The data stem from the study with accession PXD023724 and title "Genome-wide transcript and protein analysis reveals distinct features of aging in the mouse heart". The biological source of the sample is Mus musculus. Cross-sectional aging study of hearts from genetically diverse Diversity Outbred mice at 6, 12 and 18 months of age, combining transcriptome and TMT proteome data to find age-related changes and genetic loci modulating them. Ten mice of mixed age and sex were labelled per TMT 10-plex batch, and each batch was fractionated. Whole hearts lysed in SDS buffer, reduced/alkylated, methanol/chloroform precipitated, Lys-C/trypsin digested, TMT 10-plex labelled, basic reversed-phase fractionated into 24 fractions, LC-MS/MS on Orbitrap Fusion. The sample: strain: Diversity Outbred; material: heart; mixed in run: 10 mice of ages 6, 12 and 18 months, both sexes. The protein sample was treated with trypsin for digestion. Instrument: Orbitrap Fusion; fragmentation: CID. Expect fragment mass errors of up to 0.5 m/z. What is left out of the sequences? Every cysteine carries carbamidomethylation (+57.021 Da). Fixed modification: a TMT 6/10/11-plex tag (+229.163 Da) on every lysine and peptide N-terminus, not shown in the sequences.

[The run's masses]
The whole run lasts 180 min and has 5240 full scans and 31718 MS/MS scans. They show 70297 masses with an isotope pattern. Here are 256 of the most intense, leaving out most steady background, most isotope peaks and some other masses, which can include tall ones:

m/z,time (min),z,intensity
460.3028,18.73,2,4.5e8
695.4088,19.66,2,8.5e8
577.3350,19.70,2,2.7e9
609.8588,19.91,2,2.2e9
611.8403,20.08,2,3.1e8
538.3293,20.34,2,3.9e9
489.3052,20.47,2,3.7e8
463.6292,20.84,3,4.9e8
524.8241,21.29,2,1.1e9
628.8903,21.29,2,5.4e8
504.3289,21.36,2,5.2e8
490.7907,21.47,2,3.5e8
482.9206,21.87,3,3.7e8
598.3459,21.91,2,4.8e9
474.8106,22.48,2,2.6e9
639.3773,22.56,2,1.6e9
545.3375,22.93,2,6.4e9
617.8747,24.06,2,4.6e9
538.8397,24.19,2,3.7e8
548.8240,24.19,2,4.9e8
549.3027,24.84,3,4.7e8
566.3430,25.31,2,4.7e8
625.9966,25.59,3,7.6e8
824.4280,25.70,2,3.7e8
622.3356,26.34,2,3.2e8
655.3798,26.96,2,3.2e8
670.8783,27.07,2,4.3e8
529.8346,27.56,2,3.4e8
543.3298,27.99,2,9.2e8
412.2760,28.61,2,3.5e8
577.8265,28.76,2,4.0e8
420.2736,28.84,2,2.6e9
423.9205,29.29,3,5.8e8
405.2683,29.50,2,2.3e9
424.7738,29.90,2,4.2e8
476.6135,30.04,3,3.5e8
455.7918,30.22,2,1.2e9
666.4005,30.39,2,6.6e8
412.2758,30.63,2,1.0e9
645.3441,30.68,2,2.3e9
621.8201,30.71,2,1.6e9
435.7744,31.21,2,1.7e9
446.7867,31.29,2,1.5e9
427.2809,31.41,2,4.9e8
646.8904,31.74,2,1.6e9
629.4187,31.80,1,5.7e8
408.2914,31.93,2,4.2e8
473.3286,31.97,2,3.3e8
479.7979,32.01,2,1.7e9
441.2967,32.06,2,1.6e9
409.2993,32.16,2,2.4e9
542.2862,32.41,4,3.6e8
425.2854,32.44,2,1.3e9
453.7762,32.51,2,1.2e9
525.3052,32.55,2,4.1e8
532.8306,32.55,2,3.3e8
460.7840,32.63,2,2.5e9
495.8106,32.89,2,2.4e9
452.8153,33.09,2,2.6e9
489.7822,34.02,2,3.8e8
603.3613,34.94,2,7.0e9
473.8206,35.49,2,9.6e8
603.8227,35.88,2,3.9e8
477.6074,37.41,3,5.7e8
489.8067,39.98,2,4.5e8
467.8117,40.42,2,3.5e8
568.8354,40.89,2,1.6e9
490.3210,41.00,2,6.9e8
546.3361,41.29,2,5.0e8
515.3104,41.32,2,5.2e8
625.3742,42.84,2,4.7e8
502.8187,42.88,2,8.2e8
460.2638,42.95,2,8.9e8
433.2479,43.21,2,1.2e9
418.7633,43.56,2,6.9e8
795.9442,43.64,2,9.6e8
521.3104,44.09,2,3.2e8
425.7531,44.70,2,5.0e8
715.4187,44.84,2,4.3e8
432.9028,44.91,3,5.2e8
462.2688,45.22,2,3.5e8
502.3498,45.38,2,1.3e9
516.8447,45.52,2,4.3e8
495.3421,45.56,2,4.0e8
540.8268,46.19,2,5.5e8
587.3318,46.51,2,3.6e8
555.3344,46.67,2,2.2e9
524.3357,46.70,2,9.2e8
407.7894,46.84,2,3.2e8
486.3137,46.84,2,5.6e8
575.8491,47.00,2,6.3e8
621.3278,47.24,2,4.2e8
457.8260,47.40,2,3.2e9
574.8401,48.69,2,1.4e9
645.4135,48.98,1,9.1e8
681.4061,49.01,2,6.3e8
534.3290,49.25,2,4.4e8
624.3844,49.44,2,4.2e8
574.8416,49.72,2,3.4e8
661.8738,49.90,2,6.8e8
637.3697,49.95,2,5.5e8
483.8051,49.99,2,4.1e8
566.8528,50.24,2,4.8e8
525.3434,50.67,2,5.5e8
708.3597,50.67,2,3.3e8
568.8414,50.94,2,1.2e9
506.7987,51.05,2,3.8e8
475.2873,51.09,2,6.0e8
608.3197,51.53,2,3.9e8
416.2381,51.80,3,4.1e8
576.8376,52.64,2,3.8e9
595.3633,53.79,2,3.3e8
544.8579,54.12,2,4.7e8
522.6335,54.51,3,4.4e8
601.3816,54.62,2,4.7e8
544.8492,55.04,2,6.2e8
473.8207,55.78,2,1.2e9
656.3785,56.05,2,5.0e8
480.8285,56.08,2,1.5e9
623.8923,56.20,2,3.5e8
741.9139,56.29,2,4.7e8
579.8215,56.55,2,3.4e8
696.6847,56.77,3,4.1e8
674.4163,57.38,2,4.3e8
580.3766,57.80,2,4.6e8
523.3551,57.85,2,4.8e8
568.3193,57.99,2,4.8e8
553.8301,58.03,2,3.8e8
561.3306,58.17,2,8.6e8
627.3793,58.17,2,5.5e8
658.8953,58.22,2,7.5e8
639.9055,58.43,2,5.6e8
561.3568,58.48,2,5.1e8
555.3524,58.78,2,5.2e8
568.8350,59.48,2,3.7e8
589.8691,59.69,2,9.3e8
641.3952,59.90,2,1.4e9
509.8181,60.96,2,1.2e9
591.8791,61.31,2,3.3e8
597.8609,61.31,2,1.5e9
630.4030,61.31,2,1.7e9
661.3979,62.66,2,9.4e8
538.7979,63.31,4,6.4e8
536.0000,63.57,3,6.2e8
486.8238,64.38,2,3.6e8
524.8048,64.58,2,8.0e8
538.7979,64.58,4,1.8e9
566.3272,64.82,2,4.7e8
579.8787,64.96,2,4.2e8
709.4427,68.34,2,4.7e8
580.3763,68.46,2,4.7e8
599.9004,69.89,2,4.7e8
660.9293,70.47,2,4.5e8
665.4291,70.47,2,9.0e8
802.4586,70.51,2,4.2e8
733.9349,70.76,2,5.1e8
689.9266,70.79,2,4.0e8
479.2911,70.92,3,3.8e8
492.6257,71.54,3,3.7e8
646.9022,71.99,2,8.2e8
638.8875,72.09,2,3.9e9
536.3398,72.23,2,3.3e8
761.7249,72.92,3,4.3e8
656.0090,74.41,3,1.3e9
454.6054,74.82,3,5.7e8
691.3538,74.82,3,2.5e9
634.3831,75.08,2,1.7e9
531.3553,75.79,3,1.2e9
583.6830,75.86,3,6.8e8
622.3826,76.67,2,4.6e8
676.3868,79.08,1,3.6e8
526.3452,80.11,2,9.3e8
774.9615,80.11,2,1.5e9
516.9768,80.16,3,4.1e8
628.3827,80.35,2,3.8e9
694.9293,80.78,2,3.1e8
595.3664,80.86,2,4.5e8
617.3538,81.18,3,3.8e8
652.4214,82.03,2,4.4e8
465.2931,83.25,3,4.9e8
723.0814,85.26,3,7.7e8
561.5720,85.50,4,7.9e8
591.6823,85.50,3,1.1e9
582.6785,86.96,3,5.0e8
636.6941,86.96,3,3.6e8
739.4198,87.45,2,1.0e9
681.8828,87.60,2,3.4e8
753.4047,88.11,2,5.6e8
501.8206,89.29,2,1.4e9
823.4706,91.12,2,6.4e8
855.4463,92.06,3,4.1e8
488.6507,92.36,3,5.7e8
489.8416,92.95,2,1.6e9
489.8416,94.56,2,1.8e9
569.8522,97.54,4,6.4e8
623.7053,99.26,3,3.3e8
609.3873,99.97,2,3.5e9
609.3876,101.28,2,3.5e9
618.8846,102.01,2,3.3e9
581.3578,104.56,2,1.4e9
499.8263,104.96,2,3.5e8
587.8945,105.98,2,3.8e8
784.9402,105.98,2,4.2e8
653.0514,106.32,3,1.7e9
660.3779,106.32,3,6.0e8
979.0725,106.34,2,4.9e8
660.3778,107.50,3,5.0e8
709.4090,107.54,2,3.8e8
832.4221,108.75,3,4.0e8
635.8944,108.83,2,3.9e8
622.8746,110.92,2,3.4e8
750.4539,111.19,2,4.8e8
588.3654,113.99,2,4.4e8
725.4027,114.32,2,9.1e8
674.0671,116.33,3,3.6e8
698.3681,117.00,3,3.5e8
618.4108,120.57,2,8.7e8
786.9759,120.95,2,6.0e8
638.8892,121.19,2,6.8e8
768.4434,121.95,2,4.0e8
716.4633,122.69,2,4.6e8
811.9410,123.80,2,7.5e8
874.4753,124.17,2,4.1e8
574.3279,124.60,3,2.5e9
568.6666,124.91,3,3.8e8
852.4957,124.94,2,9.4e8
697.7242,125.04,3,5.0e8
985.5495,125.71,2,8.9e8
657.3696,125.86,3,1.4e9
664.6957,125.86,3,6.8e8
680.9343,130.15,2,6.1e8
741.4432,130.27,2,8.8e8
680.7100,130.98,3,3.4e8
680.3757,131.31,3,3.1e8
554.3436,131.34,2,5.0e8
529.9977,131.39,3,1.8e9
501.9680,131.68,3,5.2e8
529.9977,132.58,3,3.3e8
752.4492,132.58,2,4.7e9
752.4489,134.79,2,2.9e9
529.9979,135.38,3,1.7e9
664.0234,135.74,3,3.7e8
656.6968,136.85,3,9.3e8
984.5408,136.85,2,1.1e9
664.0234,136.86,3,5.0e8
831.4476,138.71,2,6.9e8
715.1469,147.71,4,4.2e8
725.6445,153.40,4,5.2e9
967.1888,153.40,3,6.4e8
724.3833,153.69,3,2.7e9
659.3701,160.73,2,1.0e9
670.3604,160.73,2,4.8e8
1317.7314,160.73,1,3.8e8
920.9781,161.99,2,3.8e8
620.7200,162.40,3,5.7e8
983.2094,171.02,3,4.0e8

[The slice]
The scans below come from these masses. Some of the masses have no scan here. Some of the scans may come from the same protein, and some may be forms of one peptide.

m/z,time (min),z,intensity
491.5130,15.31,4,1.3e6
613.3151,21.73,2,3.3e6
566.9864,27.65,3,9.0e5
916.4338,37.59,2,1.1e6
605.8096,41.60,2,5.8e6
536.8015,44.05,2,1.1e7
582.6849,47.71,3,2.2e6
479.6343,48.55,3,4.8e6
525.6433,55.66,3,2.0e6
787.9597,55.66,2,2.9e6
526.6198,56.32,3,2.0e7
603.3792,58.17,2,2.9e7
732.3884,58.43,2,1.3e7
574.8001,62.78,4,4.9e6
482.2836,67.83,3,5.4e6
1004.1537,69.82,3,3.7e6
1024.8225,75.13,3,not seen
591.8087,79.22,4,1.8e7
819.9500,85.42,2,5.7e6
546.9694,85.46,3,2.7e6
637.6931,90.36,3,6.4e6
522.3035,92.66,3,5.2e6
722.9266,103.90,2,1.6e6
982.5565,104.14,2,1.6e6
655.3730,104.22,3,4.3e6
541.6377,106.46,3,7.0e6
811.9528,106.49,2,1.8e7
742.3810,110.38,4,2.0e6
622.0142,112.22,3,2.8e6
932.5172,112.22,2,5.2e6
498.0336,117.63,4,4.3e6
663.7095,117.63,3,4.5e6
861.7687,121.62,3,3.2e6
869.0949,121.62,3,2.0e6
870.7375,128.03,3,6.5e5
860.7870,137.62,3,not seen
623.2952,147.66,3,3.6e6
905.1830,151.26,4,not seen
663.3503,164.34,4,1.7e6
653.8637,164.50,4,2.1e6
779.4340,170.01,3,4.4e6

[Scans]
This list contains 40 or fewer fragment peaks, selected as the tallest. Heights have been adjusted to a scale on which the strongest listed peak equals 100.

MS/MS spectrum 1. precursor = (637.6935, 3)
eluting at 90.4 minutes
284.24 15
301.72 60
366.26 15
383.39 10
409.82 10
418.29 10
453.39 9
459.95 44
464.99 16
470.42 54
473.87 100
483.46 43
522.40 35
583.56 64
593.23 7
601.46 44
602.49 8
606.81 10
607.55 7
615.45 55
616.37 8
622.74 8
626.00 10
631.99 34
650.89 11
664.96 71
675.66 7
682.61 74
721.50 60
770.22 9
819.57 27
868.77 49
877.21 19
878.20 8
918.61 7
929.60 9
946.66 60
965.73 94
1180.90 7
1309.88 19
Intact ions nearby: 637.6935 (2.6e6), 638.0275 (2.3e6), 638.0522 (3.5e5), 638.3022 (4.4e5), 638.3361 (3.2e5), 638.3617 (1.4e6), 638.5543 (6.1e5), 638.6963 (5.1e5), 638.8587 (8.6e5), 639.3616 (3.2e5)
Interpreted peaks: b6(2+) = 473.87; y8 = 965.73; y6 = 682.61; b9(2+) = 664.96; y5 = 583.56; b10(2+) = 721.50; b3(2+) = 301.72; b6 = 946.66; b8(2+) = 615.45; y4 = 470.42; y7 = 868.77; y8(2+) = 483.46; b7(2+) = 522.40; prec-H2O(3+) = 631.99; b12(2+) = 819.57; y11 = 1309.88; b6-H2O(2+) = 464.99; b4(2+) = 366.26; b5(2+) = 409.82; b6-NH3 = 929.60; y4-NH3 = 453.39; b11(2+) = 770.22; b3 = 602.49; a6 = 918.61; y10 = 1180.90
Hits:
1) RTDESQPWVLPVVR (secure)
Protein: Aspartate aminotransferase, cytoplasmic (Got1, P05201)

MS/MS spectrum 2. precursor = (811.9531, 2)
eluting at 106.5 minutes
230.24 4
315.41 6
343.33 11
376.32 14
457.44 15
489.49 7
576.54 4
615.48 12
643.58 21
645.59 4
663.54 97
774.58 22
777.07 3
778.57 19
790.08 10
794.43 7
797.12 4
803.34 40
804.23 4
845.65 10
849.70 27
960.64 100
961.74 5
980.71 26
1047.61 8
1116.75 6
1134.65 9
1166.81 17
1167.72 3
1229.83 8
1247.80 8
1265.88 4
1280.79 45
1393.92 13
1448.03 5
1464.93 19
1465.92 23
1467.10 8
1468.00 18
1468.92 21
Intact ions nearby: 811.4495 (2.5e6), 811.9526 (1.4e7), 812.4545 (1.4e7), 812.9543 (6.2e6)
Interpreted peaks: b6 = 960.64; y4 = 663.54; y9 = 1280.79; prec-H2O(2+) = 803.34; y6 = 849.70; y7 = 980.71; b4 = 774.58; b3 = 643.58; y5 = 778.57; y8 = 1166.81; b2 = 457.44; y1 = 376.32; a3 = 615.48; b1 = 343.33; b5 = 845.65; b8 = 1134.65; b7 = 1047.61; b9-H2O = 1229.83; b9 = 1247.80; y2 = 489.49; a1 = 315.41; b8-H2O = 1116.75; b6 isotope = 961.74; y3 = 576.54; y4-H2O = 645.59; y8 isotope = 1167.72
Hits:
1) INWMADSSLK (secure)
Protein: Malonyl-CoA decarboxylase, mitochondrial (Mlycd, Q99J39)

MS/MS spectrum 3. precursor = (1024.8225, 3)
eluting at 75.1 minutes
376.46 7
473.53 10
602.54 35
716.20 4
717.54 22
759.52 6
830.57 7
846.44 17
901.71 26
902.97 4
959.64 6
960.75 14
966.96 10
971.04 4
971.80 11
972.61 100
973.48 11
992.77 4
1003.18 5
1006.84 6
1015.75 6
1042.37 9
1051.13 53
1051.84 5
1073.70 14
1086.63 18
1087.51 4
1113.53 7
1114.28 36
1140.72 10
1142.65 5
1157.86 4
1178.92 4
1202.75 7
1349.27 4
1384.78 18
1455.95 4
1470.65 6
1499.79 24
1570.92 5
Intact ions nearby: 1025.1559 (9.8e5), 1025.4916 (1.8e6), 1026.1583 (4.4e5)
Interpreted peaks: b8 = 972.61; y17(2+) = 1051.13; b20(2+) = 1114.28; y3 = 602.54; b7 = 901.71; y4 = 717.54; y18(2+) = 1086.63; y5 = 846.44; y7 = 1073.70; b8 isotope = 973.48; b10 = 1140.72; y15(2+) = 966.96; y17-H2O(2+) = 1042.37; b6 = 830.57; y8 = 1202.75; y1 = 376.46; y6 = 959.64; b5 = 759.52; b21(2+) = 1178.92; y10(2+) = 716.20; y20(2+) = 1157.86
Hits:
1) EEAAEAAAPASQN[Deamidated]GDDLENLEDPEK (probable)
Protein: C->U-editing enzyme APOBEC-2 (Apobec2, Q9WV35)

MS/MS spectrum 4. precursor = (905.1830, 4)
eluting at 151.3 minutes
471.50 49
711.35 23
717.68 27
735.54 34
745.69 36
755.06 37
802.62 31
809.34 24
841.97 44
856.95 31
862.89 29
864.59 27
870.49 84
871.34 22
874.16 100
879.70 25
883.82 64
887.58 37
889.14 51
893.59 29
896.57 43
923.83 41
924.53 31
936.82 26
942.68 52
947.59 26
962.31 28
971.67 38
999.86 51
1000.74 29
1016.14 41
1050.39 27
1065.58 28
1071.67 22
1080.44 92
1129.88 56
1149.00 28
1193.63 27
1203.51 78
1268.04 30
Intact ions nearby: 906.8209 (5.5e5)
Interpreted peaks: y16(2+) = 874.16; y19(2+) = 1080.44; y7 = 870.49; y21(2+) = 1203.51; y20(2+) = 1129.88; y17(2+) = 942.68; b3 = 471.50; y18(2+) = 1016.14; b7 = 971.67; y21(3+) = 802.62; y22(2+) = 1268.04; b14(2+) = 936.82; y7 isotope = 871.34
Hits:
1) AGLPCQDLEFVQFHPTGIYGAGCLITEGCR, carrying a sodium ion in place of a proton (+21.982 Da) at an undetermined site (uncertain)
Protein: Succinate dehydrogenase [ubiquinone] flavoprotein subunit, mitochondrial (Sdha, Q8K2B3), if the peptide is right

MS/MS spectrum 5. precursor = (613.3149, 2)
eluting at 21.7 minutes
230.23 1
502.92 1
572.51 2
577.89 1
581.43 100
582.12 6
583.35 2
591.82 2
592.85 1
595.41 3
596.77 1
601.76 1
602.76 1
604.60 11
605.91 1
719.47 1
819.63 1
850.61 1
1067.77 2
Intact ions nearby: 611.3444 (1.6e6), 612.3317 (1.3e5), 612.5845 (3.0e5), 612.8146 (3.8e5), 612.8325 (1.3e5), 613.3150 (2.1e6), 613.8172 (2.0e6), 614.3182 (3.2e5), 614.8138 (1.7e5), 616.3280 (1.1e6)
Interpreted peaks: prec-H2O(2+) = 604.60; b5 = 850.61
Hits:
1) LM[Oxidation]TQMNSR (probable)
Protein: Hydroxysteroid dehydrogenase-like protein 2 (Hsdl2, Q2TPA8)

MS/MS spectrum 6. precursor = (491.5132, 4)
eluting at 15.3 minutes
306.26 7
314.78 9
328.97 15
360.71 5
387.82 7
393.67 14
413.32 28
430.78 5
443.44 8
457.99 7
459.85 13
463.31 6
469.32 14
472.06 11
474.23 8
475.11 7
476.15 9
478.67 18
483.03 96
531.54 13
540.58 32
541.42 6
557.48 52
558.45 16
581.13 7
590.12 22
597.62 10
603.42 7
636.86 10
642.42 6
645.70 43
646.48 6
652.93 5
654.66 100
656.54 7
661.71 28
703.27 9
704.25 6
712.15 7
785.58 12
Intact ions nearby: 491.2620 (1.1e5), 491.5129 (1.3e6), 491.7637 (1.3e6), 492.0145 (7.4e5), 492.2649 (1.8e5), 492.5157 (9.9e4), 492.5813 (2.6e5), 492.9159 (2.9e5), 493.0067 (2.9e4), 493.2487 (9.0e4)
Interpreted peaks: y11(2+) = 654.66; b3 = 557.48; y9(2+) = 540.58; b10(2+) = 661.71; y3 = 413.32; y10(2+) = 590.12; b3 isotope = 558.45; b4(2+) = 328.97; y10(3+) or b5(2+) = 393.67; y9-H2O(2+) = 531.54; b5 = 785.58; y8(2+) = 472.06; b9(2+) = 597.62; b2 = 443.44; b11(2+) = 712.15; b4 = 656.54; y5 = 642.42
Hits:
1) VNNVEVHTAQTQTHR (secure)
Protein: Immunoglobulin heavy constant gamma 2B (Ighg2b, P01867) (or a close relative)

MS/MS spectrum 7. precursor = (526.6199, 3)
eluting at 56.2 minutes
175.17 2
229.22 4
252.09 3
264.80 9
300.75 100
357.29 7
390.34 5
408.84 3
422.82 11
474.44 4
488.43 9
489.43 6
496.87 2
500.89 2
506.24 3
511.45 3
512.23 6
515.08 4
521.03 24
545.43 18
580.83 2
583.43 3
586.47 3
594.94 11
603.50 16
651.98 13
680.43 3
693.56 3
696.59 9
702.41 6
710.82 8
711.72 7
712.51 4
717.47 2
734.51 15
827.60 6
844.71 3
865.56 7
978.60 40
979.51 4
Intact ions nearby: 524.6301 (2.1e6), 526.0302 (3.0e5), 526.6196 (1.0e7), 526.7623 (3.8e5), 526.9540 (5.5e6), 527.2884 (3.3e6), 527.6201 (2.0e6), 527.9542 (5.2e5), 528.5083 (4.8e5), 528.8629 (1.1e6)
Interpreted peaks: b3(2+) = 300.75; y8 = 978.60; prec-H2O(3+) = 521.03; b7(2+) = 545.43; y5 = 603.50; y6 = 734.51; b9(2+) = 651.98; b5(2+) = 422.82; b8(2+) = 594.94; b6(2+) = 488.43; b4-NH3 = 696.59; y7 = 865.56; b5-NH3 = 827.60; b10(2+) = 702.41; y3 = 390.34; y8 isotope = 979.51; b3-NH3 = 583.43; b10-H2O(2+) = 693.56; b5 = 844.71; y6-NH3 = 717.47; y1 = 175.17
Hits:
1) RVDLMMNVNTR (secure)
Protein: Hydroxysteroid dehydrogenase-like protein 2 (Hsdl2, Q2TPA8)

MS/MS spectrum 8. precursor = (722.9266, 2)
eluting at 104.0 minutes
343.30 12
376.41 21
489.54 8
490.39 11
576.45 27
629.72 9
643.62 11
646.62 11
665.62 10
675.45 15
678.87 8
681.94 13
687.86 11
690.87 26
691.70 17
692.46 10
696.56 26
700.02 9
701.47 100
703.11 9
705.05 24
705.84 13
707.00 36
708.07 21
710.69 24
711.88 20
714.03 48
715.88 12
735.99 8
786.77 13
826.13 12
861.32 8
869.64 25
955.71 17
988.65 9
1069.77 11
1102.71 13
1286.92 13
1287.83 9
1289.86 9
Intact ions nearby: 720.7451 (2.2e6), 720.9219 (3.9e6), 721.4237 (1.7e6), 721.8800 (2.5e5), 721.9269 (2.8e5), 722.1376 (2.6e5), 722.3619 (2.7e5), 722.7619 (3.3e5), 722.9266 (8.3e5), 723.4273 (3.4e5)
Interpreted peaks: prec-H2O(2+) = 714.03; y3 = 576.45; b5 = 869.64; y1 = 376.41; y6 = 955.71; y7 = 1102.71; b1 = 343.30; b7 = 1069.77; b2 = 490.39; y2 = 489.54
Hits:
1) LFTYDSIK (secure)
Protein: Interferon-activable protein 202 (Ifi202, Q9R002)

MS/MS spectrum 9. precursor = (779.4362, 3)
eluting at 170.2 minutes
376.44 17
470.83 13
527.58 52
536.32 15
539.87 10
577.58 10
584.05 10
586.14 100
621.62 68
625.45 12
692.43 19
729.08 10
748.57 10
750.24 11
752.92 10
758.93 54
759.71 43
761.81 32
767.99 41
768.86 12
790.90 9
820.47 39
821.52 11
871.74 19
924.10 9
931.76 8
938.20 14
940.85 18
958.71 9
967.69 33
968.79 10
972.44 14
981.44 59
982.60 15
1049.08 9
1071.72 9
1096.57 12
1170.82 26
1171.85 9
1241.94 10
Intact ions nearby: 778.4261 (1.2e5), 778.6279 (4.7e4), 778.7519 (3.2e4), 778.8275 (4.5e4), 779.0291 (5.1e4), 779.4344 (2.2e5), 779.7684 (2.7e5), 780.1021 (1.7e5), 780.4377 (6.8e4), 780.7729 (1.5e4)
Interpreted peaks: b9(2+) = 586.14; b10(2+) = 621.62; b16(2+) = 981.44; b12(2+) = 758.93; b8-H2O(2+) = 527.58; y5 = 820.47; y6 = 967.69; b9 = 1170.82; b6 or b14-H2O(2+) = 871.74; y4 = 692.43; y1 = 376.44; b8(2+) = 536.32; y5 isotope = 821.52; b12-H2O(2+) = 750.24; y6 isotope = 968.79; y3 = 577.58; b10 = 1241.94; y8(2+) = 584.05; b9 isotope = 1171.85; b7 = 958.71; b8 = 1071.72
Hits:
1) ASEQILSLVAQFQN[Deamidated]NSK (favoured)
2) ASEQILSLVAQFQNN[Deamidated]SK (outside chance)
Localization is not certain.
Protein: Malonyl-CoA decarboxylase, mitochondrial (Mlycd, Q99J39)

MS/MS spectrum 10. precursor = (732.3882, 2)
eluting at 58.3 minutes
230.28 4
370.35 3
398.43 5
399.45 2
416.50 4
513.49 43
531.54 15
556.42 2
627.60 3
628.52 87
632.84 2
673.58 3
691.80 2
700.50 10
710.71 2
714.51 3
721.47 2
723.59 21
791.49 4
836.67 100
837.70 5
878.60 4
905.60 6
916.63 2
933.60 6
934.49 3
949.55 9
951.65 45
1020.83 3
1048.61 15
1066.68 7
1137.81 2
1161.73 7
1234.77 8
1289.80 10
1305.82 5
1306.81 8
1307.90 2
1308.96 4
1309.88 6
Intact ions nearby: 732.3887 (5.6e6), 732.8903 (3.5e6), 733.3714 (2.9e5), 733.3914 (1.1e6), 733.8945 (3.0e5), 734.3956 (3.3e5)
Interpreted peaks: y7 = 836.67; b4 = 628.52; y8 = 951.65; b3 = 513.49; prec-H2O(2+) = 723.59; b8 = 1048.61; b10 = 1289.80; b7 = 949.55; b9 = 1161.73; y9 = 1066.68; y8-H2O = 933.60; y7 isotope = 837.70; b6 = 878.60; y3 = 416.50; b5 = 791.49; y6 = 673.58; y8-H2O isotope = 934.49; a2 = 370.35; y10 = 1137.81
Hits:
1) PADDYSAVLQR (secure)
Protein: Sarcalumenin (Srl, Q7TQ48)

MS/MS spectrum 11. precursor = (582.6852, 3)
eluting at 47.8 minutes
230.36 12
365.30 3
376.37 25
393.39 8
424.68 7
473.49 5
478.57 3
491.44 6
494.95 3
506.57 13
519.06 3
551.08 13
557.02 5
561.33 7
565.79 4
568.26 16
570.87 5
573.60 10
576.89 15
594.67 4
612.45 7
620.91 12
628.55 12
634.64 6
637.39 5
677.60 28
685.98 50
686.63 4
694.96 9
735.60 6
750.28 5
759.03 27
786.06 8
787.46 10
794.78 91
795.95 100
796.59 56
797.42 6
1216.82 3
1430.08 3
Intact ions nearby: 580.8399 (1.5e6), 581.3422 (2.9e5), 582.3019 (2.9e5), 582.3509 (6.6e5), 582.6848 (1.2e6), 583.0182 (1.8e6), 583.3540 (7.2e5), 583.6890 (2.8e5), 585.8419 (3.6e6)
Interpreted peaks: b7(2+) = 685.98; y1 = 376.37; prec-H2O(3+) = 576.89; y4(2+) or b2 = 506.57; y6(2+) = 620.91; b6(2+) = 628.55; b1 = 393.39; b3 = 634.64; b4 = 735.60; y2 = 491.44; y5(2+) = 557.02; y2-H2O = 473.49; a1 = 365.30; a2 = 478.57
Hits:
1) YLQTYKDK (secure)
Protein: Sarcalumenin (Srl, Q7TQ48)

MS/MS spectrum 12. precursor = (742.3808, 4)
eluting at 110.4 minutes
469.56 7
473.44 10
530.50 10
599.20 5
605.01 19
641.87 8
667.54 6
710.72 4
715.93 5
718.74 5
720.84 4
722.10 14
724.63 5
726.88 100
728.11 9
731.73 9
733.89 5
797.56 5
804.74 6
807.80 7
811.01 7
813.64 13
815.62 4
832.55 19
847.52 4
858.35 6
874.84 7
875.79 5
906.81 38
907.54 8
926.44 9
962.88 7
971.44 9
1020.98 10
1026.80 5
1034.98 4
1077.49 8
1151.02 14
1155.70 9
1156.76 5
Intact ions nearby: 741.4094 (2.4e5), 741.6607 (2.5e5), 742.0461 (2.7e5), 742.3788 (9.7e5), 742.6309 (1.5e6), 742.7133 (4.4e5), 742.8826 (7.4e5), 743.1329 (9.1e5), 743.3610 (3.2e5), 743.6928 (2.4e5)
Interpreted peaks: y14(2+) = 906.81; y14(3+) = 605.01; b18(2+) = 1151.02; y2 = 473.44; b16(2+) = 1020.98; y3 = 530.50; y15(2+) or b15(2+) = 971.44; b8 = 1155.70; b17(2+) = 1077.49; y12(2+) = 807.80; y13(2+) = 858.35; y4 = 667.54; b8 isotope = 1156.76
Hits:
1) YQLYTGAEPTTSEFTVLM[Oxidation]HGPK plus a sodium ion in place of a proton (+21.982 Da), site not determined (uncertain)
Protein: Sarcalumenin (Srl, Q7TQ48), if the peptide is right

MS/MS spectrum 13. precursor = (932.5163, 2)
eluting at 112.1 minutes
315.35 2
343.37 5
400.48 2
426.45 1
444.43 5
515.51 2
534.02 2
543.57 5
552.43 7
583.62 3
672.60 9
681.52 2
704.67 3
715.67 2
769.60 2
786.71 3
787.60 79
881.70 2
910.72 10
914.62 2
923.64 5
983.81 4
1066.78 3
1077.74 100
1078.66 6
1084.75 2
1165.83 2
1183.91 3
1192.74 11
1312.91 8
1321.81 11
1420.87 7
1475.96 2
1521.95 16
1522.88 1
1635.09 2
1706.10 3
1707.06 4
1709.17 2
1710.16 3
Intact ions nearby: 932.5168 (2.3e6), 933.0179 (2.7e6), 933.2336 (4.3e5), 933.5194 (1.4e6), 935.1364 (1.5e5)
Interpreted peaks: y9 = 1077.74; b5 = 787.60; y13 = 1521.95; y11 = 1321.81; y10 = 1192.74; b4 = 672.60; b10 = 1312.91; y12 = 1420.87; y4 = 552.43; y9 isotope = 1078.66; prec-H2O(2+) = 923.64; b2 = 444.43; b1 = 343.37; b3 = 543.57; b7 = 983.81; b9 = 1183.91; b8-H2O = 1066.78; y7 = 881.70; b9-H2O = 1165.83; b11 = 1475.96; a1 = 315.35; b5-H2O = 769.60; y5 = 681.52; b8 = 1084.75; a3 = 515.51; b2-H2O = 426.45; y13 isotope = 1522.88
Hits:
1) LTVEDPVTVEYITR (secure)
Protein: Proteasome subunit alpha type-7 (Psma7, Q9Z2U0) (or a close relative)

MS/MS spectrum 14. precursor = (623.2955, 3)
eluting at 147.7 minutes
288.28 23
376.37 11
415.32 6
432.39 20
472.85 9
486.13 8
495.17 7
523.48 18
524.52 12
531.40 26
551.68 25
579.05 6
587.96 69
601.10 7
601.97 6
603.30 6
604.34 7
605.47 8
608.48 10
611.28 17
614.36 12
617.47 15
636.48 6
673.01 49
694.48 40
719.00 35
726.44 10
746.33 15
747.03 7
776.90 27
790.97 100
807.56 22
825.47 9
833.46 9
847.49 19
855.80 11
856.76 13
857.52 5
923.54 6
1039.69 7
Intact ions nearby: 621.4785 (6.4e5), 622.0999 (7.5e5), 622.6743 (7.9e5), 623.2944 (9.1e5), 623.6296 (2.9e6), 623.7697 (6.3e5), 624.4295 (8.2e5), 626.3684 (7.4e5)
Interpreted peaks: none
Hits: unknown

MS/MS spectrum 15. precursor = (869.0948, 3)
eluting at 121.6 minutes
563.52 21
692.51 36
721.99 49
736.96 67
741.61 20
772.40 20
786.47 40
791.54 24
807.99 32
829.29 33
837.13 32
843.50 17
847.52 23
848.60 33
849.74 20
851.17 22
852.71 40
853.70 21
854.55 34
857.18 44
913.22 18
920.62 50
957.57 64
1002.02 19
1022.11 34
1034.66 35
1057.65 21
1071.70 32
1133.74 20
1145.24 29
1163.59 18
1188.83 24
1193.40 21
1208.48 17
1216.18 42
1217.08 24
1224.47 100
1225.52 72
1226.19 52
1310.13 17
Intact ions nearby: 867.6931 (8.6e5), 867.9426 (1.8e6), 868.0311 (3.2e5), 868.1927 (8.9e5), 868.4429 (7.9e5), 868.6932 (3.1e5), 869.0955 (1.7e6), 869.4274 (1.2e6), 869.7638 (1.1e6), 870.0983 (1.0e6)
Interpreted peaks: b11(2+) = 736.96; y19(2+) = 957.57; y9 = 920.62; y15(2+) = 721.99; b22(2+) = 1216.18; y16(2+) = 786.47; b4 = 692.51; b7 = 1034.66; y20(2+) = 1022.11; b13(2+) = 807.99; y21(2+) = 1071.70; y22(2+) = 1145.24; b5 = 791.54; y17(2+) = 851.17; b3 = 563.52; b19(2+) = 1057.65; b12(2+) = 772.40; y12 = 1133.74; b8 = 1163.59; b14(2+) = 843.50
Hits:
1) SFVEVNEEGTEAAAATAANIGFR and a sodium ion in place of a proton (+21.982 Da), position not fixed by the fragments (probable)
Protein: NK13 (Serpinb6b, O08804)

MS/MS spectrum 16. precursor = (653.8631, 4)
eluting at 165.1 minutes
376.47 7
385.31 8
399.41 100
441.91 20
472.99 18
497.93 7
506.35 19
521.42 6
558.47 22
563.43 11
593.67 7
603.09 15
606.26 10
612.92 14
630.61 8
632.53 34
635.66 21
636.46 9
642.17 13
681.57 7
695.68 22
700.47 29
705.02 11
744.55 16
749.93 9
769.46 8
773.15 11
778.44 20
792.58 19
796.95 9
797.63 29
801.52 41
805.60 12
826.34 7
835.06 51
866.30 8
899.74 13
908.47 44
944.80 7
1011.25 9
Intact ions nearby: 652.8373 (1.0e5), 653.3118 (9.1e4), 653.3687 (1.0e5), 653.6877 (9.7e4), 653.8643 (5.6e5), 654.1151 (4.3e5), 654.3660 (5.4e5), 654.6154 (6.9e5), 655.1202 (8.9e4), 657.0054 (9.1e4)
Interpreted peaks: y5(2+) = 399.41; b14(2+) = 835.06; b15(2+) = 908.47; y13(2+) = 801.52; y5 = 797.63; y4 = 700.47; b3 = 558.47; b13(2+) = 778.44; y6(2+) = 472.99; y11(2+) = 744.55; y8(2+) or b10-H2O(2+) = 603.09; b15-H2O(2+) = 899.74; b12(2+) = 705.02; y12(2+) = 773.15; b5 = 769.46; y14(2+) = 866.30; y1 = 376.47; y6 = 944.80
Hits:
1) CPAPNLEGGPSVFIFPPNIK (secure)
Protein: Immunoglobulin heavy constant gamma 2B (Ighg2b, P01867)

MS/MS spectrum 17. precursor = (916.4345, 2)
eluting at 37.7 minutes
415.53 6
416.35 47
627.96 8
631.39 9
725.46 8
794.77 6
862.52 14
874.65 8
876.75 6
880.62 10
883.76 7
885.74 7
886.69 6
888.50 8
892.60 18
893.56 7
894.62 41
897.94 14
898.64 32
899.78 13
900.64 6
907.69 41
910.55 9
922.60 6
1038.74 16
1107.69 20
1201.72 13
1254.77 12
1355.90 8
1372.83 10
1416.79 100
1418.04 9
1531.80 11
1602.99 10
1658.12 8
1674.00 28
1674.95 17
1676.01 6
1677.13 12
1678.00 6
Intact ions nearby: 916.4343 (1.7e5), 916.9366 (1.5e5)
Interpreted peaks: y13 = 1416.79; b2 = 416.35; prec-H2O(2+) = 907.69; a7 = 894.62; b9 = 1107.69; y8-H2O = 892.60; y9 = 1038.74; y10 = 1201.72; b10 = 1254.77; y14 = 1531.80; b5 = 631.39; y8 = 910.55; y6 = 725.46; b11 = 1355.90; b7 = 922.60
Hits:
1) ADGGTYQGQFTNGMR (secure)
Protein: Junctophilin-2 (Jph2, Q9ET78)

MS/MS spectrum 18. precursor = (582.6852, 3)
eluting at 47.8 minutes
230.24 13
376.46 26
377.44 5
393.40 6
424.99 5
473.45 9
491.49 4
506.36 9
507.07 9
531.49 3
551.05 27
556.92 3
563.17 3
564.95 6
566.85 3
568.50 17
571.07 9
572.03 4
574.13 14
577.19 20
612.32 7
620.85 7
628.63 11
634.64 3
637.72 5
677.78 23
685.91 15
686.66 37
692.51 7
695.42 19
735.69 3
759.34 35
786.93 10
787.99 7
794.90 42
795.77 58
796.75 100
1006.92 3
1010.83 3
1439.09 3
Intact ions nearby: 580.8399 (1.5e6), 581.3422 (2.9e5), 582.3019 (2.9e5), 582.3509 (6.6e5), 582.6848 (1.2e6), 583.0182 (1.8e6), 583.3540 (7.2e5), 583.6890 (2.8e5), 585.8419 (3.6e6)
Same precursor as scan 11 and at about the same time. Shared peaks include scan 11's b1, b6(2+), b7(2+), y1, y2, y5(2+) and y6(2+).
Interpreted peaks: y1 = 376.46; y7(2+) = 677.78; b7(2+) = 685.91; b6(2+) = 628.63; y2-H2O = 473.45; b2 or y4(2+) = 506.36; y6(2+) = 620.85; b1 = 393.40; y1 isotope = 377.44; y3(2+) = 424.99; y2 = 491.49; y5(2+) = 556.92
Hits:
1) YLQTYKDK (secure)
Protein: Sarcalumenin (Srl, Q7TQ48)

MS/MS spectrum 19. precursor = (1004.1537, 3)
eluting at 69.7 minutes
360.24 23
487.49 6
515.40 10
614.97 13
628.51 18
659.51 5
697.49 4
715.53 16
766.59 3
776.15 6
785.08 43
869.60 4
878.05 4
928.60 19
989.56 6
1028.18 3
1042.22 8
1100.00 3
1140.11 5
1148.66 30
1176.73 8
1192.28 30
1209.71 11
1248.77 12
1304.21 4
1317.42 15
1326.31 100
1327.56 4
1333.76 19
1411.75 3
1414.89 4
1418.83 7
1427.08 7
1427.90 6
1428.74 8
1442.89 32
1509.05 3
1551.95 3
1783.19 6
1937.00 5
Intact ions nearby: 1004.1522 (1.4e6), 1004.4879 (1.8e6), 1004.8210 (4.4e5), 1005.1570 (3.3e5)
Interpreted peaks: b25(2+) = 1326.31; y17(2+) = 785.08; b12 = 1442.89; y25(2+) = 1192.28; y24(2+) = 1148.66; y4 = 360.24; y28(2+) = 1333.76; y10 = 928.60; b4 = 628.51; b5 = 715.53; b25-H2O(2+) = 1317.42; y13(2+) = 614.97; y26(2+) = 1248.77; b3 = 515.40; b22(2+) = 1176.73; b19(2+) = 1042.22; b28(2+) = 1418.83; y17-H2O(2+) = 776.15; a3 = 487.49; y7 = 659.51; y19(2+) = 878.05; b5-H2O = 697.49; b7 = 869.60; y23(2+) = 1100.00; y21(2+) = 1028.18
Hits:
1) DGLLSPGSWNGEPGGEGSRPATPSDGAGR (secure)
Protein: Junctophilin-2 (Jph2, Q9ET78)

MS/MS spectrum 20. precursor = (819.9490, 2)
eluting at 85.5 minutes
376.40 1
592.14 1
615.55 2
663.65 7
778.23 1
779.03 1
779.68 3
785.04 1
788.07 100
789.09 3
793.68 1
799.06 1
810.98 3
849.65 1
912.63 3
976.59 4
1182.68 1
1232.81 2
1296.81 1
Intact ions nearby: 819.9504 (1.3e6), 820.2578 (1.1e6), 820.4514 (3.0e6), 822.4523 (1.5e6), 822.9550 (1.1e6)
Compared with scan 2, the neutral mass is about 15.99 Da heavier. The peaks in common include that scan's y1 and y4. Shifted by that mass: scan 2's b6 to 976.59.
Interpreted peaks: y4 = 663.65; b6 = 976.59; prec-H2O(2+) = 810.98; a3 = 615.55; y1 = 376.40
Hits:
1) INWM[Oxidation]ADSSLK (probable)
Protein: Malonyl-CoA decarboxylase, mitochondrial (Mlycd, Q99J39)

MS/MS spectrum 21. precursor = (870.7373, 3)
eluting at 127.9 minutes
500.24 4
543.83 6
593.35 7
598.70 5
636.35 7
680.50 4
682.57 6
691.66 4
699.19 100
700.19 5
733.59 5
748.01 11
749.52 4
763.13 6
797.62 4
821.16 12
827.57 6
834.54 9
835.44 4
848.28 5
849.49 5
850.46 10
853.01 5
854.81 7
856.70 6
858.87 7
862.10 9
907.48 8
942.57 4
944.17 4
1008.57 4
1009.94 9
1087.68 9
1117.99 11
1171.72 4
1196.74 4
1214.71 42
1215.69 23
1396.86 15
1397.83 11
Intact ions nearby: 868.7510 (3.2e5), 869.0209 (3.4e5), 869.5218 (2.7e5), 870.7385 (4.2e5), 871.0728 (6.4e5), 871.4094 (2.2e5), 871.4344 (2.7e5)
Interpreted peaks: y12(2+) = 699.19; b9 = 1214.71; b9 isotope = 1215.69; y12 = 1396.86; y12 isotope = 1397.83; b16(2+) = 1009.94; b14(2+) = 907.48; y13(2+) = 763.13; b5 = 827.57; b4 = 680.50; b6 = 942.57; b9-H2O = 1196.74
Hits:
1) ESYAFDGSQPPEEFGFSFSPR (probable)
Protein: HCLS1-associated protein X-1 (Hax1, O35387)

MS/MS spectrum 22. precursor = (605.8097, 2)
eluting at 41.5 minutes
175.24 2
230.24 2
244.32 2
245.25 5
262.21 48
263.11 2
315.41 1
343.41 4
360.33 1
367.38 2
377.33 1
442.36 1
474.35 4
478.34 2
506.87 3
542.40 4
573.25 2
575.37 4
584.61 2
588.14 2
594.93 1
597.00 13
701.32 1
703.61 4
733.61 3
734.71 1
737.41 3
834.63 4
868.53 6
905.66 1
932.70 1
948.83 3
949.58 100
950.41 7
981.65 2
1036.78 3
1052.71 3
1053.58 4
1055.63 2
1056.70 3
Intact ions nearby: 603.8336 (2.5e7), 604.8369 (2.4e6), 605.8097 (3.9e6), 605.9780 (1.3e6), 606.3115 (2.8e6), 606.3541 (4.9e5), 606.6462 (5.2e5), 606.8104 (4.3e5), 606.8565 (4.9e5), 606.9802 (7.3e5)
Interpreted peaks: b6 = 949.58; y2 = 262.21; prec-H2O(2+) = 597.00; b6 isotope = 950.41; y7 = 868.53; y2-NH3 = 245.25; b4 = 703.61; b1 = 343.41; b2 = 474.35; b5 = 834.63; b3 = 575.37; y6 = 737.41; b7 = 1036.78; y1 = 175.24; y3 = 377.33
Hits:
1) LMTQMN[Deamidated]SR (secure)
Protein: Hydroxysteroid dehydrogenase-like protein 2 (Hsdl2, Q2TPA8)

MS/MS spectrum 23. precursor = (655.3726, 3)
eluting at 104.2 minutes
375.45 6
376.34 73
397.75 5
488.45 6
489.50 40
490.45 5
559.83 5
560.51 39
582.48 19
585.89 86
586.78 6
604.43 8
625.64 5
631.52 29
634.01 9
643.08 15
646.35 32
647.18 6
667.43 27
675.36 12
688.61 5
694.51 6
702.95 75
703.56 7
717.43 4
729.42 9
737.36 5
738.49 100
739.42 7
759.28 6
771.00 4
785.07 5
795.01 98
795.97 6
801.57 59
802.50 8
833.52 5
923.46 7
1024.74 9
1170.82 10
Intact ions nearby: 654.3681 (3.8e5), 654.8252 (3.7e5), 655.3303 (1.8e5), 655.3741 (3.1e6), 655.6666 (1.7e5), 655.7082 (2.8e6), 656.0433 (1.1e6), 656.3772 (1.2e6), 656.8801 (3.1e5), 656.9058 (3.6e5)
Interpreted peaks: b13(2+) = 738.49; b14(2+) = 795.01; b10(2+) = 585.89; b12(2+) = 702.95; y1 = 376.34; b6 = 801.57; y2 = 489.50; y3 = 560.51; y4 = 631.52; b11(2+) or y11(2+) = 667.43; y9(2+) = 582.48; b10 = 1170.82; b13-H2O(2+) = 729.42; b6 isotope = 802.50; b5 = 688.61
Hits:
1) ACLGGLPSNAYAAIK (secure)
Protein: Cathepsin F (Ctsf, Q9R013)

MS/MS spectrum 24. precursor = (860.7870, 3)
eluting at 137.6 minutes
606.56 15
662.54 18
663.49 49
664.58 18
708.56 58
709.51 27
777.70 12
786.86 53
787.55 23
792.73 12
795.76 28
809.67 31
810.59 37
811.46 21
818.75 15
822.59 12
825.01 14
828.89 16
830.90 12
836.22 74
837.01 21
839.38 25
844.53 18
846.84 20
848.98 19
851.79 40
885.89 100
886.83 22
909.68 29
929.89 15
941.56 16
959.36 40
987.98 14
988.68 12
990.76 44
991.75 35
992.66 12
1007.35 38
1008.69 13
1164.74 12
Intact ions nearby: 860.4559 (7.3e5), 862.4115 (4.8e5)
Interpreted peaks: none
Hits: no reliable match

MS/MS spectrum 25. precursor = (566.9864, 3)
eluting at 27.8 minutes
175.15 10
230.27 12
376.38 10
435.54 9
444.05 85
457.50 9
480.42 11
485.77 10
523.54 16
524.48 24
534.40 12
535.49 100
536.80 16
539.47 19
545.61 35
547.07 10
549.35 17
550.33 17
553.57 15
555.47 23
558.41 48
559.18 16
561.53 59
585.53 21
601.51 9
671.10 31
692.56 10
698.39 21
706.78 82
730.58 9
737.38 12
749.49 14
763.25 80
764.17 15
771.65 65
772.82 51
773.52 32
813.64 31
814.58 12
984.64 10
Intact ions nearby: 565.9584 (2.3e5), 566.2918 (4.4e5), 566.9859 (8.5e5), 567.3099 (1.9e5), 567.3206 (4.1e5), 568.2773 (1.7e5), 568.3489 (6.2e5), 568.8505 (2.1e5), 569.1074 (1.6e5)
Interpreted peaks: y7(2+) = 444.05; b10(2+) = 706.78; b11(2+) = 763.25; b5 = 813.64; b9(2+) = 671.10; b3 = 585.53; b5 isotope = 814.58; b6(2+) = 485.77; y8-NH3 = 984.64; y1 = 175.15; y6 = 730.58; y5 = 601.51; b2 = 457.50
Hits:
1) VQQLDRENQALR (secure)
Protein: FYVE and coiled-coil domain-containing protein 1 (Fyco1, Q8VDC1)

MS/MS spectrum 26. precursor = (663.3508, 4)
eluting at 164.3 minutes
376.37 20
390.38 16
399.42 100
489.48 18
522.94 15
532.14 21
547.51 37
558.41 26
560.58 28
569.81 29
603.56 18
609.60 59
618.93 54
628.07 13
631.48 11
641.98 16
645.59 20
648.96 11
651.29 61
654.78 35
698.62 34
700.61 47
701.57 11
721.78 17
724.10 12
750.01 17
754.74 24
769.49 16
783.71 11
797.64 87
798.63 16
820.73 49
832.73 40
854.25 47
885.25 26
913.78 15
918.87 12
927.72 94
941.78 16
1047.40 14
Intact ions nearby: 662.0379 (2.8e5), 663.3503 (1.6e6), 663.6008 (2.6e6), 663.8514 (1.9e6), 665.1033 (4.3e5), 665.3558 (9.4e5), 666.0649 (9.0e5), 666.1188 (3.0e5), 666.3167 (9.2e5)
Interpreted peaks: y5(2+) = 399.42; b15(2+) = 927.72; y5 = 797.64; y4 = 700.61; b14(2+) = 854.25; b3 = 558.41; y14(2+) = 885.25; y1 = 376.37; y3 = 603.56; y2 = 489.48; b1 = 390.38; b5 = 769.49; y5 isotope = 798.63; y15(2+) = 941.78; y17(2+) = 1047.40; b12(2+) = 724.10; y4 isotope = 701.57
Hits:
1) CPAPNLEGGPSVFIFPPNIK with a calcium ion in place of two protons (+37.947 Da) (unlocalised) (uncertain)
Protein: Immunoglobulin heavy constant gamma 2B (Ighg2b, P01867), if the peptide is right

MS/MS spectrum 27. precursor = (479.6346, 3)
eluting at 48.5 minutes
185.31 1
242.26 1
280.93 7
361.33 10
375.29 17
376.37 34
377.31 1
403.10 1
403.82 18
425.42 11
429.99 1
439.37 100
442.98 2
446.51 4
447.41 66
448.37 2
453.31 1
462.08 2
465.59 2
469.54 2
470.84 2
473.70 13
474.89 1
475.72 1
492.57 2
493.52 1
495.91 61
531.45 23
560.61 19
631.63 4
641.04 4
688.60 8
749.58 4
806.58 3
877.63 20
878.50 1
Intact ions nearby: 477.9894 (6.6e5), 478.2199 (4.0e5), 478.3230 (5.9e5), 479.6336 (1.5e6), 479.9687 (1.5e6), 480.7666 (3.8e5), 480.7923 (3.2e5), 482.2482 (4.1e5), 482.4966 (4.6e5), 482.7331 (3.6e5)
Interpreted peaks: b7(2+) = 439.37; y2 = 447.41; b8(2+) = 495.91; y1 = 376.37; b9(2+) = 531.45; b7 = 877.63; y3 = 560.61; b6(2+) = 403.82; prec-H2O(3+) = 473.70; y3(2+) = 280.93; y4 = 631.63; b6 = 806.58; y2 isotope = 448.37; b7 isotope = 878.50; y1 isotope = 377.31
Hits:
1) SAALFSAIAK (probable)
Protein: Tripartite motif-containing protein 42 (Trim42, Q9D2H5)

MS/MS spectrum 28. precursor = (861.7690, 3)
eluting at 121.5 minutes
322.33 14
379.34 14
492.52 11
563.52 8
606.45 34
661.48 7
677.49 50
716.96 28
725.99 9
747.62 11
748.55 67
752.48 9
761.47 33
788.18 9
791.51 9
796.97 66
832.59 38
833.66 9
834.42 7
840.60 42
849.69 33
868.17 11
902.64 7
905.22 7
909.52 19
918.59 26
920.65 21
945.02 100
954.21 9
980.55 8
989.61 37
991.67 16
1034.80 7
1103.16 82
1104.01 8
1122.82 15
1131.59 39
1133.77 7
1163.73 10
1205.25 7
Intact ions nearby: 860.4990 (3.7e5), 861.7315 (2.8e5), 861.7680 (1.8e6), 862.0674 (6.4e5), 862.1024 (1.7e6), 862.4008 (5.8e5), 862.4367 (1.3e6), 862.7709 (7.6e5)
Relative to scan 15, this peptide measures about 21.98 Da lighter. The peaks in common include scan 15's b3, b5, b7, b8, y9 and y12. Shifted by that mass, divided by the ion's charge: that scan's b11(2+) to 725.99, b12(2+) to 761.47, b13(2+) to 796.97, b14(2+) to 832.59, b22(2+) to 1205.25.
Interpreted peaks: b17-H2O(2+) = 945.02; b20(2+) = 1103.16; y7 = 748.55; b13(2+) = 796.97; y6 = 677.49; b21(2+) = 1131.59; b14(2+) = 832.59; b18(2+) = 989.61; y5 = 606.45; y8 = 849.69; b12(2+) = 761.47; b11-H2O(2+) = 716.96; b16(2+) = 918.59; y9 = 920.65; b16-H2O(2+) = 909.52; y10 = 991.67; b21-H2O(2+) = 1122.82; y2 = 322.33; y3 = 379.34; y4 = 492.52; b15(2+) = 868.17; b8 = 1163.73; b5 = 791.51; b13-H2O(2+) = 788.18; b12-H2O(2+) = 752.48; b17(2+) = 954.21; b11(2+) = 725.99; b3 = 563.52; b18-H2O(2+) = 980.55; y9-H2O = 902.64; b7 = 1034.80; b10(2+) = 661.48; b22(2+) = 1205.25; y12 = 1133.77
Hits:
1) SFVEVNEEGTEAAAATAANIGFR (secure)
Protein: NK13 (Serpinb6b, O08804)

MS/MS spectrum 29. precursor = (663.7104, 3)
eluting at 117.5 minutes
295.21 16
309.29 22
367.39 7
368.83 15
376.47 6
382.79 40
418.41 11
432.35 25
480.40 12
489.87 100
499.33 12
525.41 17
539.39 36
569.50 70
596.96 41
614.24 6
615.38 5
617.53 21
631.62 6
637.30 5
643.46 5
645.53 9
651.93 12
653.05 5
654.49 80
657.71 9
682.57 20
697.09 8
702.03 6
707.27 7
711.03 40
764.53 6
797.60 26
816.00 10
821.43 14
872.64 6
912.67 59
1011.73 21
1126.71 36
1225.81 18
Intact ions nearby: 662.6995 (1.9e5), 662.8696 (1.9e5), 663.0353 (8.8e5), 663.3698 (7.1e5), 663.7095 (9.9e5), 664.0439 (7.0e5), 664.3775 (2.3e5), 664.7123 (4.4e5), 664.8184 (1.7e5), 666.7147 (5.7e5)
Interpreted peaks: b6(2+) = 489.87; b9(2+) = 654.49; y5 = 569.50; y8 = 912.67; b8(2+) = 596.96; b4(2+) = 382.79; b10(2+) = 711.03; y10 = 1126.71; b7(2+) = 539.39; y7 = 797.60; b5(2+) = 432.35; b3(2+) = 309.29; b3 = 617.53; y9 = 1011.73; y6 = 682.57; y11 = 1225.81; b2 = 480.40; b12(2+) = 816.00; b9-H2O(2+) = 645.53; b1 = 367.39; b13(2+) = 872.64; b4 = 764.53; b10-H2O(2+) = 702.03
Hits:
1) HLHFVDVDDLPIIAR (secure)
Protein: von Willebrand factor A domain-containing protein 1 (Vwa1, Q8R2Z5)

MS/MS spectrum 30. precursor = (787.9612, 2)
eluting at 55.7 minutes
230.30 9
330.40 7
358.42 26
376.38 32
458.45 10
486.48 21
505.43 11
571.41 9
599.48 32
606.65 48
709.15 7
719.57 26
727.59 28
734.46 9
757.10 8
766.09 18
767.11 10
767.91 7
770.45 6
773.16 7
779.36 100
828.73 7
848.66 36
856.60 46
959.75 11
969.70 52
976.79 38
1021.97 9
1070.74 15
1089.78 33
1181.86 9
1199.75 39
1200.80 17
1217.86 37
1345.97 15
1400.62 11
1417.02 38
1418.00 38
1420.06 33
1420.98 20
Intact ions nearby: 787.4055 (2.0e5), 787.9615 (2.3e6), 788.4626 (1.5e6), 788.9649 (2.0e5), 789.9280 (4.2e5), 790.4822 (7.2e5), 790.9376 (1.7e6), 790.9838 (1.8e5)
Interpreted peaks: prec-H2O(2+) = 779.36; b6 = 969.70; y3 = 606.65; b5 = 856.60; b8 = 1199.75; y6 = 976.79; y8 = 1217.86; y5 = 848.66; y7 = 1089.78; y1 = 376.38; b3 = 599.48; b4 = 727.59; y4 = 719.57; b1 or y1-H2O = 358.42; b2 = 486.48; b7 = 1070.74; y2 = 505.43; y6-NH3 = 959.75; a2 = 458.45; b8-H2O = 1181.86; a3 = 571.41; a1 = 330.40; a5 = 828.73
Hits:
1) QQLQEITEK (secure)
Protein: Collectin-12 (Colec12, Q8K4Q8)

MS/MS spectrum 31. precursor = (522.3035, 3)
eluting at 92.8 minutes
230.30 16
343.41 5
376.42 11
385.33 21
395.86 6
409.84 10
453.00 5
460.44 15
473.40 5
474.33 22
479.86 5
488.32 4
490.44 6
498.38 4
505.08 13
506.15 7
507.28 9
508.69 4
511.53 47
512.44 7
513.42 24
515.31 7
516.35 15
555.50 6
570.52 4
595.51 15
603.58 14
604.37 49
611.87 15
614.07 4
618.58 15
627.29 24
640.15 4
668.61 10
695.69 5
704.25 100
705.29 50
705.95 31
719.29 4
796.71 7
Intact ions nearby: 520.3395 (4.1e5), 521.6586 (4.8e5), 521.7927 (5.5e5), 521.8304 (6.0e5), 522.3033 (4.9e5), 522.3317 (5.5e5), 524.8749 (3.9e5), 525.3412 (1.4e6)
Interpreted peaks: none
Hits: not identified

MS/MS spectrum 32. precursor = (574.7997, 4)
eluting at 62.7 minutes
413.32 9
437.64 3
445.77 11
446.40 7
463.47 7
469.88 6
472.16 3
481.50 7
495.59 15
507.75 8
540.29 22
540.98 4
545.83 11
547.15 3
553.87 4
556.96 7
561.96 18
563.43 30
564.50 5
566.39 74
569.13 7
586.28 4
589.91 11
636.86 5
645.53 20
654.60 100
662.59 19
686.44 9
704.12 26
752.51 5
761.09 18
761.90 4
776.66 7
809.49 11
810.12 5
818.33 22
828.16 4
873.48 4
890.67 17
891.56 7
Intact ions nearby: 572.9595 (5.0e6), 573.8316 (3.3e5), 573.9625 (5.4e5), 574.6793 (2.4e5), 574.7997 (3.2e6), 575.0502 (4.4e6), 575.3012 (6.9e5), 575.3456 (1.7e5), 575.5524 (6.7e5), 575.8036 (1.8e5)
Relative to scan 6, this peptide measures about 333.15 Da heavier. Shared peaks include that scan's y3, y10(2+) and y11(2+). Moved by the same mass, divided by the ion's charge: that scan's b2 to 776.66 (b4 here), b3 to 890.67 (b5 here), b4(2+) to 495.59 (b6(2+) here), b10(2+) to 828.16 (b12(2+) here).
Interpreted peaks: y11(2+) = 654.60; b2 = 563.43; y12(2+) = 704.12; y14(2+) = 818.33; y11-H2O(2+) or b3-NH3 = 645.53; b3 = 662.59; y13(2+) = 761.09; b5 = 890.67; b6(2+) = 495.59; y10(2+) = 589.91; y14(3+) = 545.83; y3 = 413.32; b5 isotope = 891.56; b4 = 776.66; b2 isotope = 564.50; b12(2+) = 828.16
Hits:
1) WFVNNVEVHTAQTQTHR (secure)
Protein: Immunoglobulin heavy constant gamma 2B (Ighg2b, P01867) (or a close relative)

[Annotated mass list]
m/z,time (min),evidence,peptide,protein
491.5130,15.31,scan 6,VNNVEVHTAQTQTHR,Ighg2b (or a close relative)
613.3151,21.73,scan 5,LM[Oxidation]TQMNSR,Hsdl2
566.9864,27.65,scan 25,VQQLDRENQALR,Fyco1
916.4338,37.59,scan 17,ADGGTYQGQFTNGMR,Jph2
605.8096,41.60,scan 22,LMTQMN[Deamidated]SR,Hsdl2
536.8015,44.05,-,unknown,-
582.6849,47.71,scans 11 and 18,YLQTYKDK,Srl
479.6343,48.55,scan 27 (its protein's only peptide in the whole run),SAALFSAIAK,Trim42 (rests on one peptide)
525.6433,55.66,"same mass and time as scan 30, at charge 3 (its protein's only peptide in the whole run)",QQLQEITEK,Colec12 (rests on one peptide)
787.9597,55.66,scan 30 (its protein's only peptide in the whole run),QQLQEITEK,Colec12 (rests on one peptide)
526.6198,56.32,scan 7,RVDLMMNVNTR,Hsdl2
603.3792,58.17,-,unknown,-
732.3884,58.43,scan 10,PADDYSAVLQR,Srl
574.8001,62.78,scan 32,WFVNNVEVHTAQTQTHR,Ighg2b (or a close relative)
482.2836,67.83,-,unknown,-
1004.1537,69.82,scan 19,DGLLSPGSWNGEPGGEGSRPATPSDGAGR,Jph2
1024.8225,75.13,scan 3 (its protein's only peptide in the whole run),EEAAEAAAPASQN[Deamidated]GDDLENLEDPEK,Apobec2 (rests on one peptide)
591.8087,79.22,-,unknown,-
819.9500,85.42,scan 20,INWM[Oxidation]ADSSLK,Mlycd
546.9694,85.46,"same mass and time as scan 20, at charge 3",INWM[Oxidation]ADSSLK,Mlycd
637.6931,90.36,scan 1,RTDESQPWVLPVVR,Got1
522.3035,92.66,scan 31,unknown,-
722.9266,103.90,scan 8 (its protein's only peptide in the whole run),LFTYDSIK,Ifi202 (rests on one peptide)
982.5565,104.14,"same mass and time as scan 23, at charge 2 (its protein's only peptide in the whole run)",ACLGGLPSNAYAAIK,Ctsf (rests on one peptide)
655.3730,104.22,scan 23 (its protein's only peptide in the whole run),ACLGGLPSNAYAAIK,Ctsf (rests on one peptide)
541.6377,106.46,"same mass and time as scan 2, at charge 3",INWMADSSLK,Mlycd
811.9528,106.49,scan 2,INWMADSSLK,Mlycd
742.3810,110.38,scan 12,YQLYTGAEPTTSEFTVLM[Oxidation]HGPK + a sodium ion in place of a proton (+21.982 Da) (site open) (only a guess),"Srl, if the peptide is right"
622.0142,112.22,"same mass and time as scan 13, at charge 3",LTVEDPVTVEYITR,Psma7 (or a close relative)
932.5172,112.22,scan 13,LTVEDPVTVEYITR,Psma7 (or a close relative)
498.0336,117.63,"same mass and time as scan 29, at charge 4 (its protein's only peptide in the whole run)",HLHFVDVDDLPIIAR,Vwa1 (rests on one peptide)
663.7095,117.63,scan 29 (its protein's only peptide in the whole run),HLHFVDVDDLPIIAR,Vwa1 (rests on one peptide)
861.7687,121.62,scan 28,SFVEVNEEGTEAAAATAANIGFR,Serpinb6b
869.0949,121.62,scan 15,"SFVEVNEEGTEAAAATAANIGFR plus a sodium ion in place of a proton (+21.982 Da), site not determined",Serpinb6b
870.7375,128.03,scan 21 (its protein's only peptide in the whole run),ESYAFDGSQPPEEFGFSFSPR,Hax1 (rests on one peptide)
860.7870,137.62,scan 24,unknown,-
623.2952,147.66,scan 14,unknown,-
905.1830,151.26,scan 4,AGLPCQDLEFVQFHPTGIYGAGCLITEGCR with a sodium ion in place of a proton (+21.982 Da); the site is not settled (only a guess),"Sdha, if the peptide is right"
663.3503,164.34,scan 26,"CPAPNLEGGPSVFIFPPNIK, carrying a calcium ion in place of two protons (+37.947 Da) at an undetermined site (only a guess)","Ighg2b, if the peptide is right"
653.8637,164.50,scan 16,CPAPNLEGGPSVFIFPPNIK,Ighg2b
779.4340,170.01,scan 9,ASEQILSLVAQFQN[Deamidated]NSK (site uncertain),Mlycd

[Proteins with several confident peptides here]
- Scans 2, 9 and 20: 2 peptides of Malonyl-CoA decarboxylase, mitochondrial (Mlycd, Q99J39). These scans cover residues 432-441 and 475-491 of its 492 residues.
- Scans 5, 7 and 22: 2 peptides of Hydroxysteroid dehydrogenase-like protein 2 (Hsdl2, Q2TPA8). These scans cover residues 117-127 and 482-489 of its 490 residues.
- Scans 6, 16 and 32: 3 peptides of Immunoglobulin heavy constant gamma 2B (Ighg2b, P01867). These scans cover residues 117-136 and 165-181 of its 404 residues. 2 of the peptides could also come from a close relative. Scan 26 may belong here too.
- Scans 10, 11 and 18: 2 peptides of Sarcalumenin (Srl, Q7TQ48). These scans cover residues 48-58 and 349-356 of its 472 residues. Scan 12 may belong here too.
- Scans 17 and 19: 2 peptides of Junctophilin-2 (Jph2, Q9ET78). These scans cover residues 124-138 and 497-525 of its 696 residues.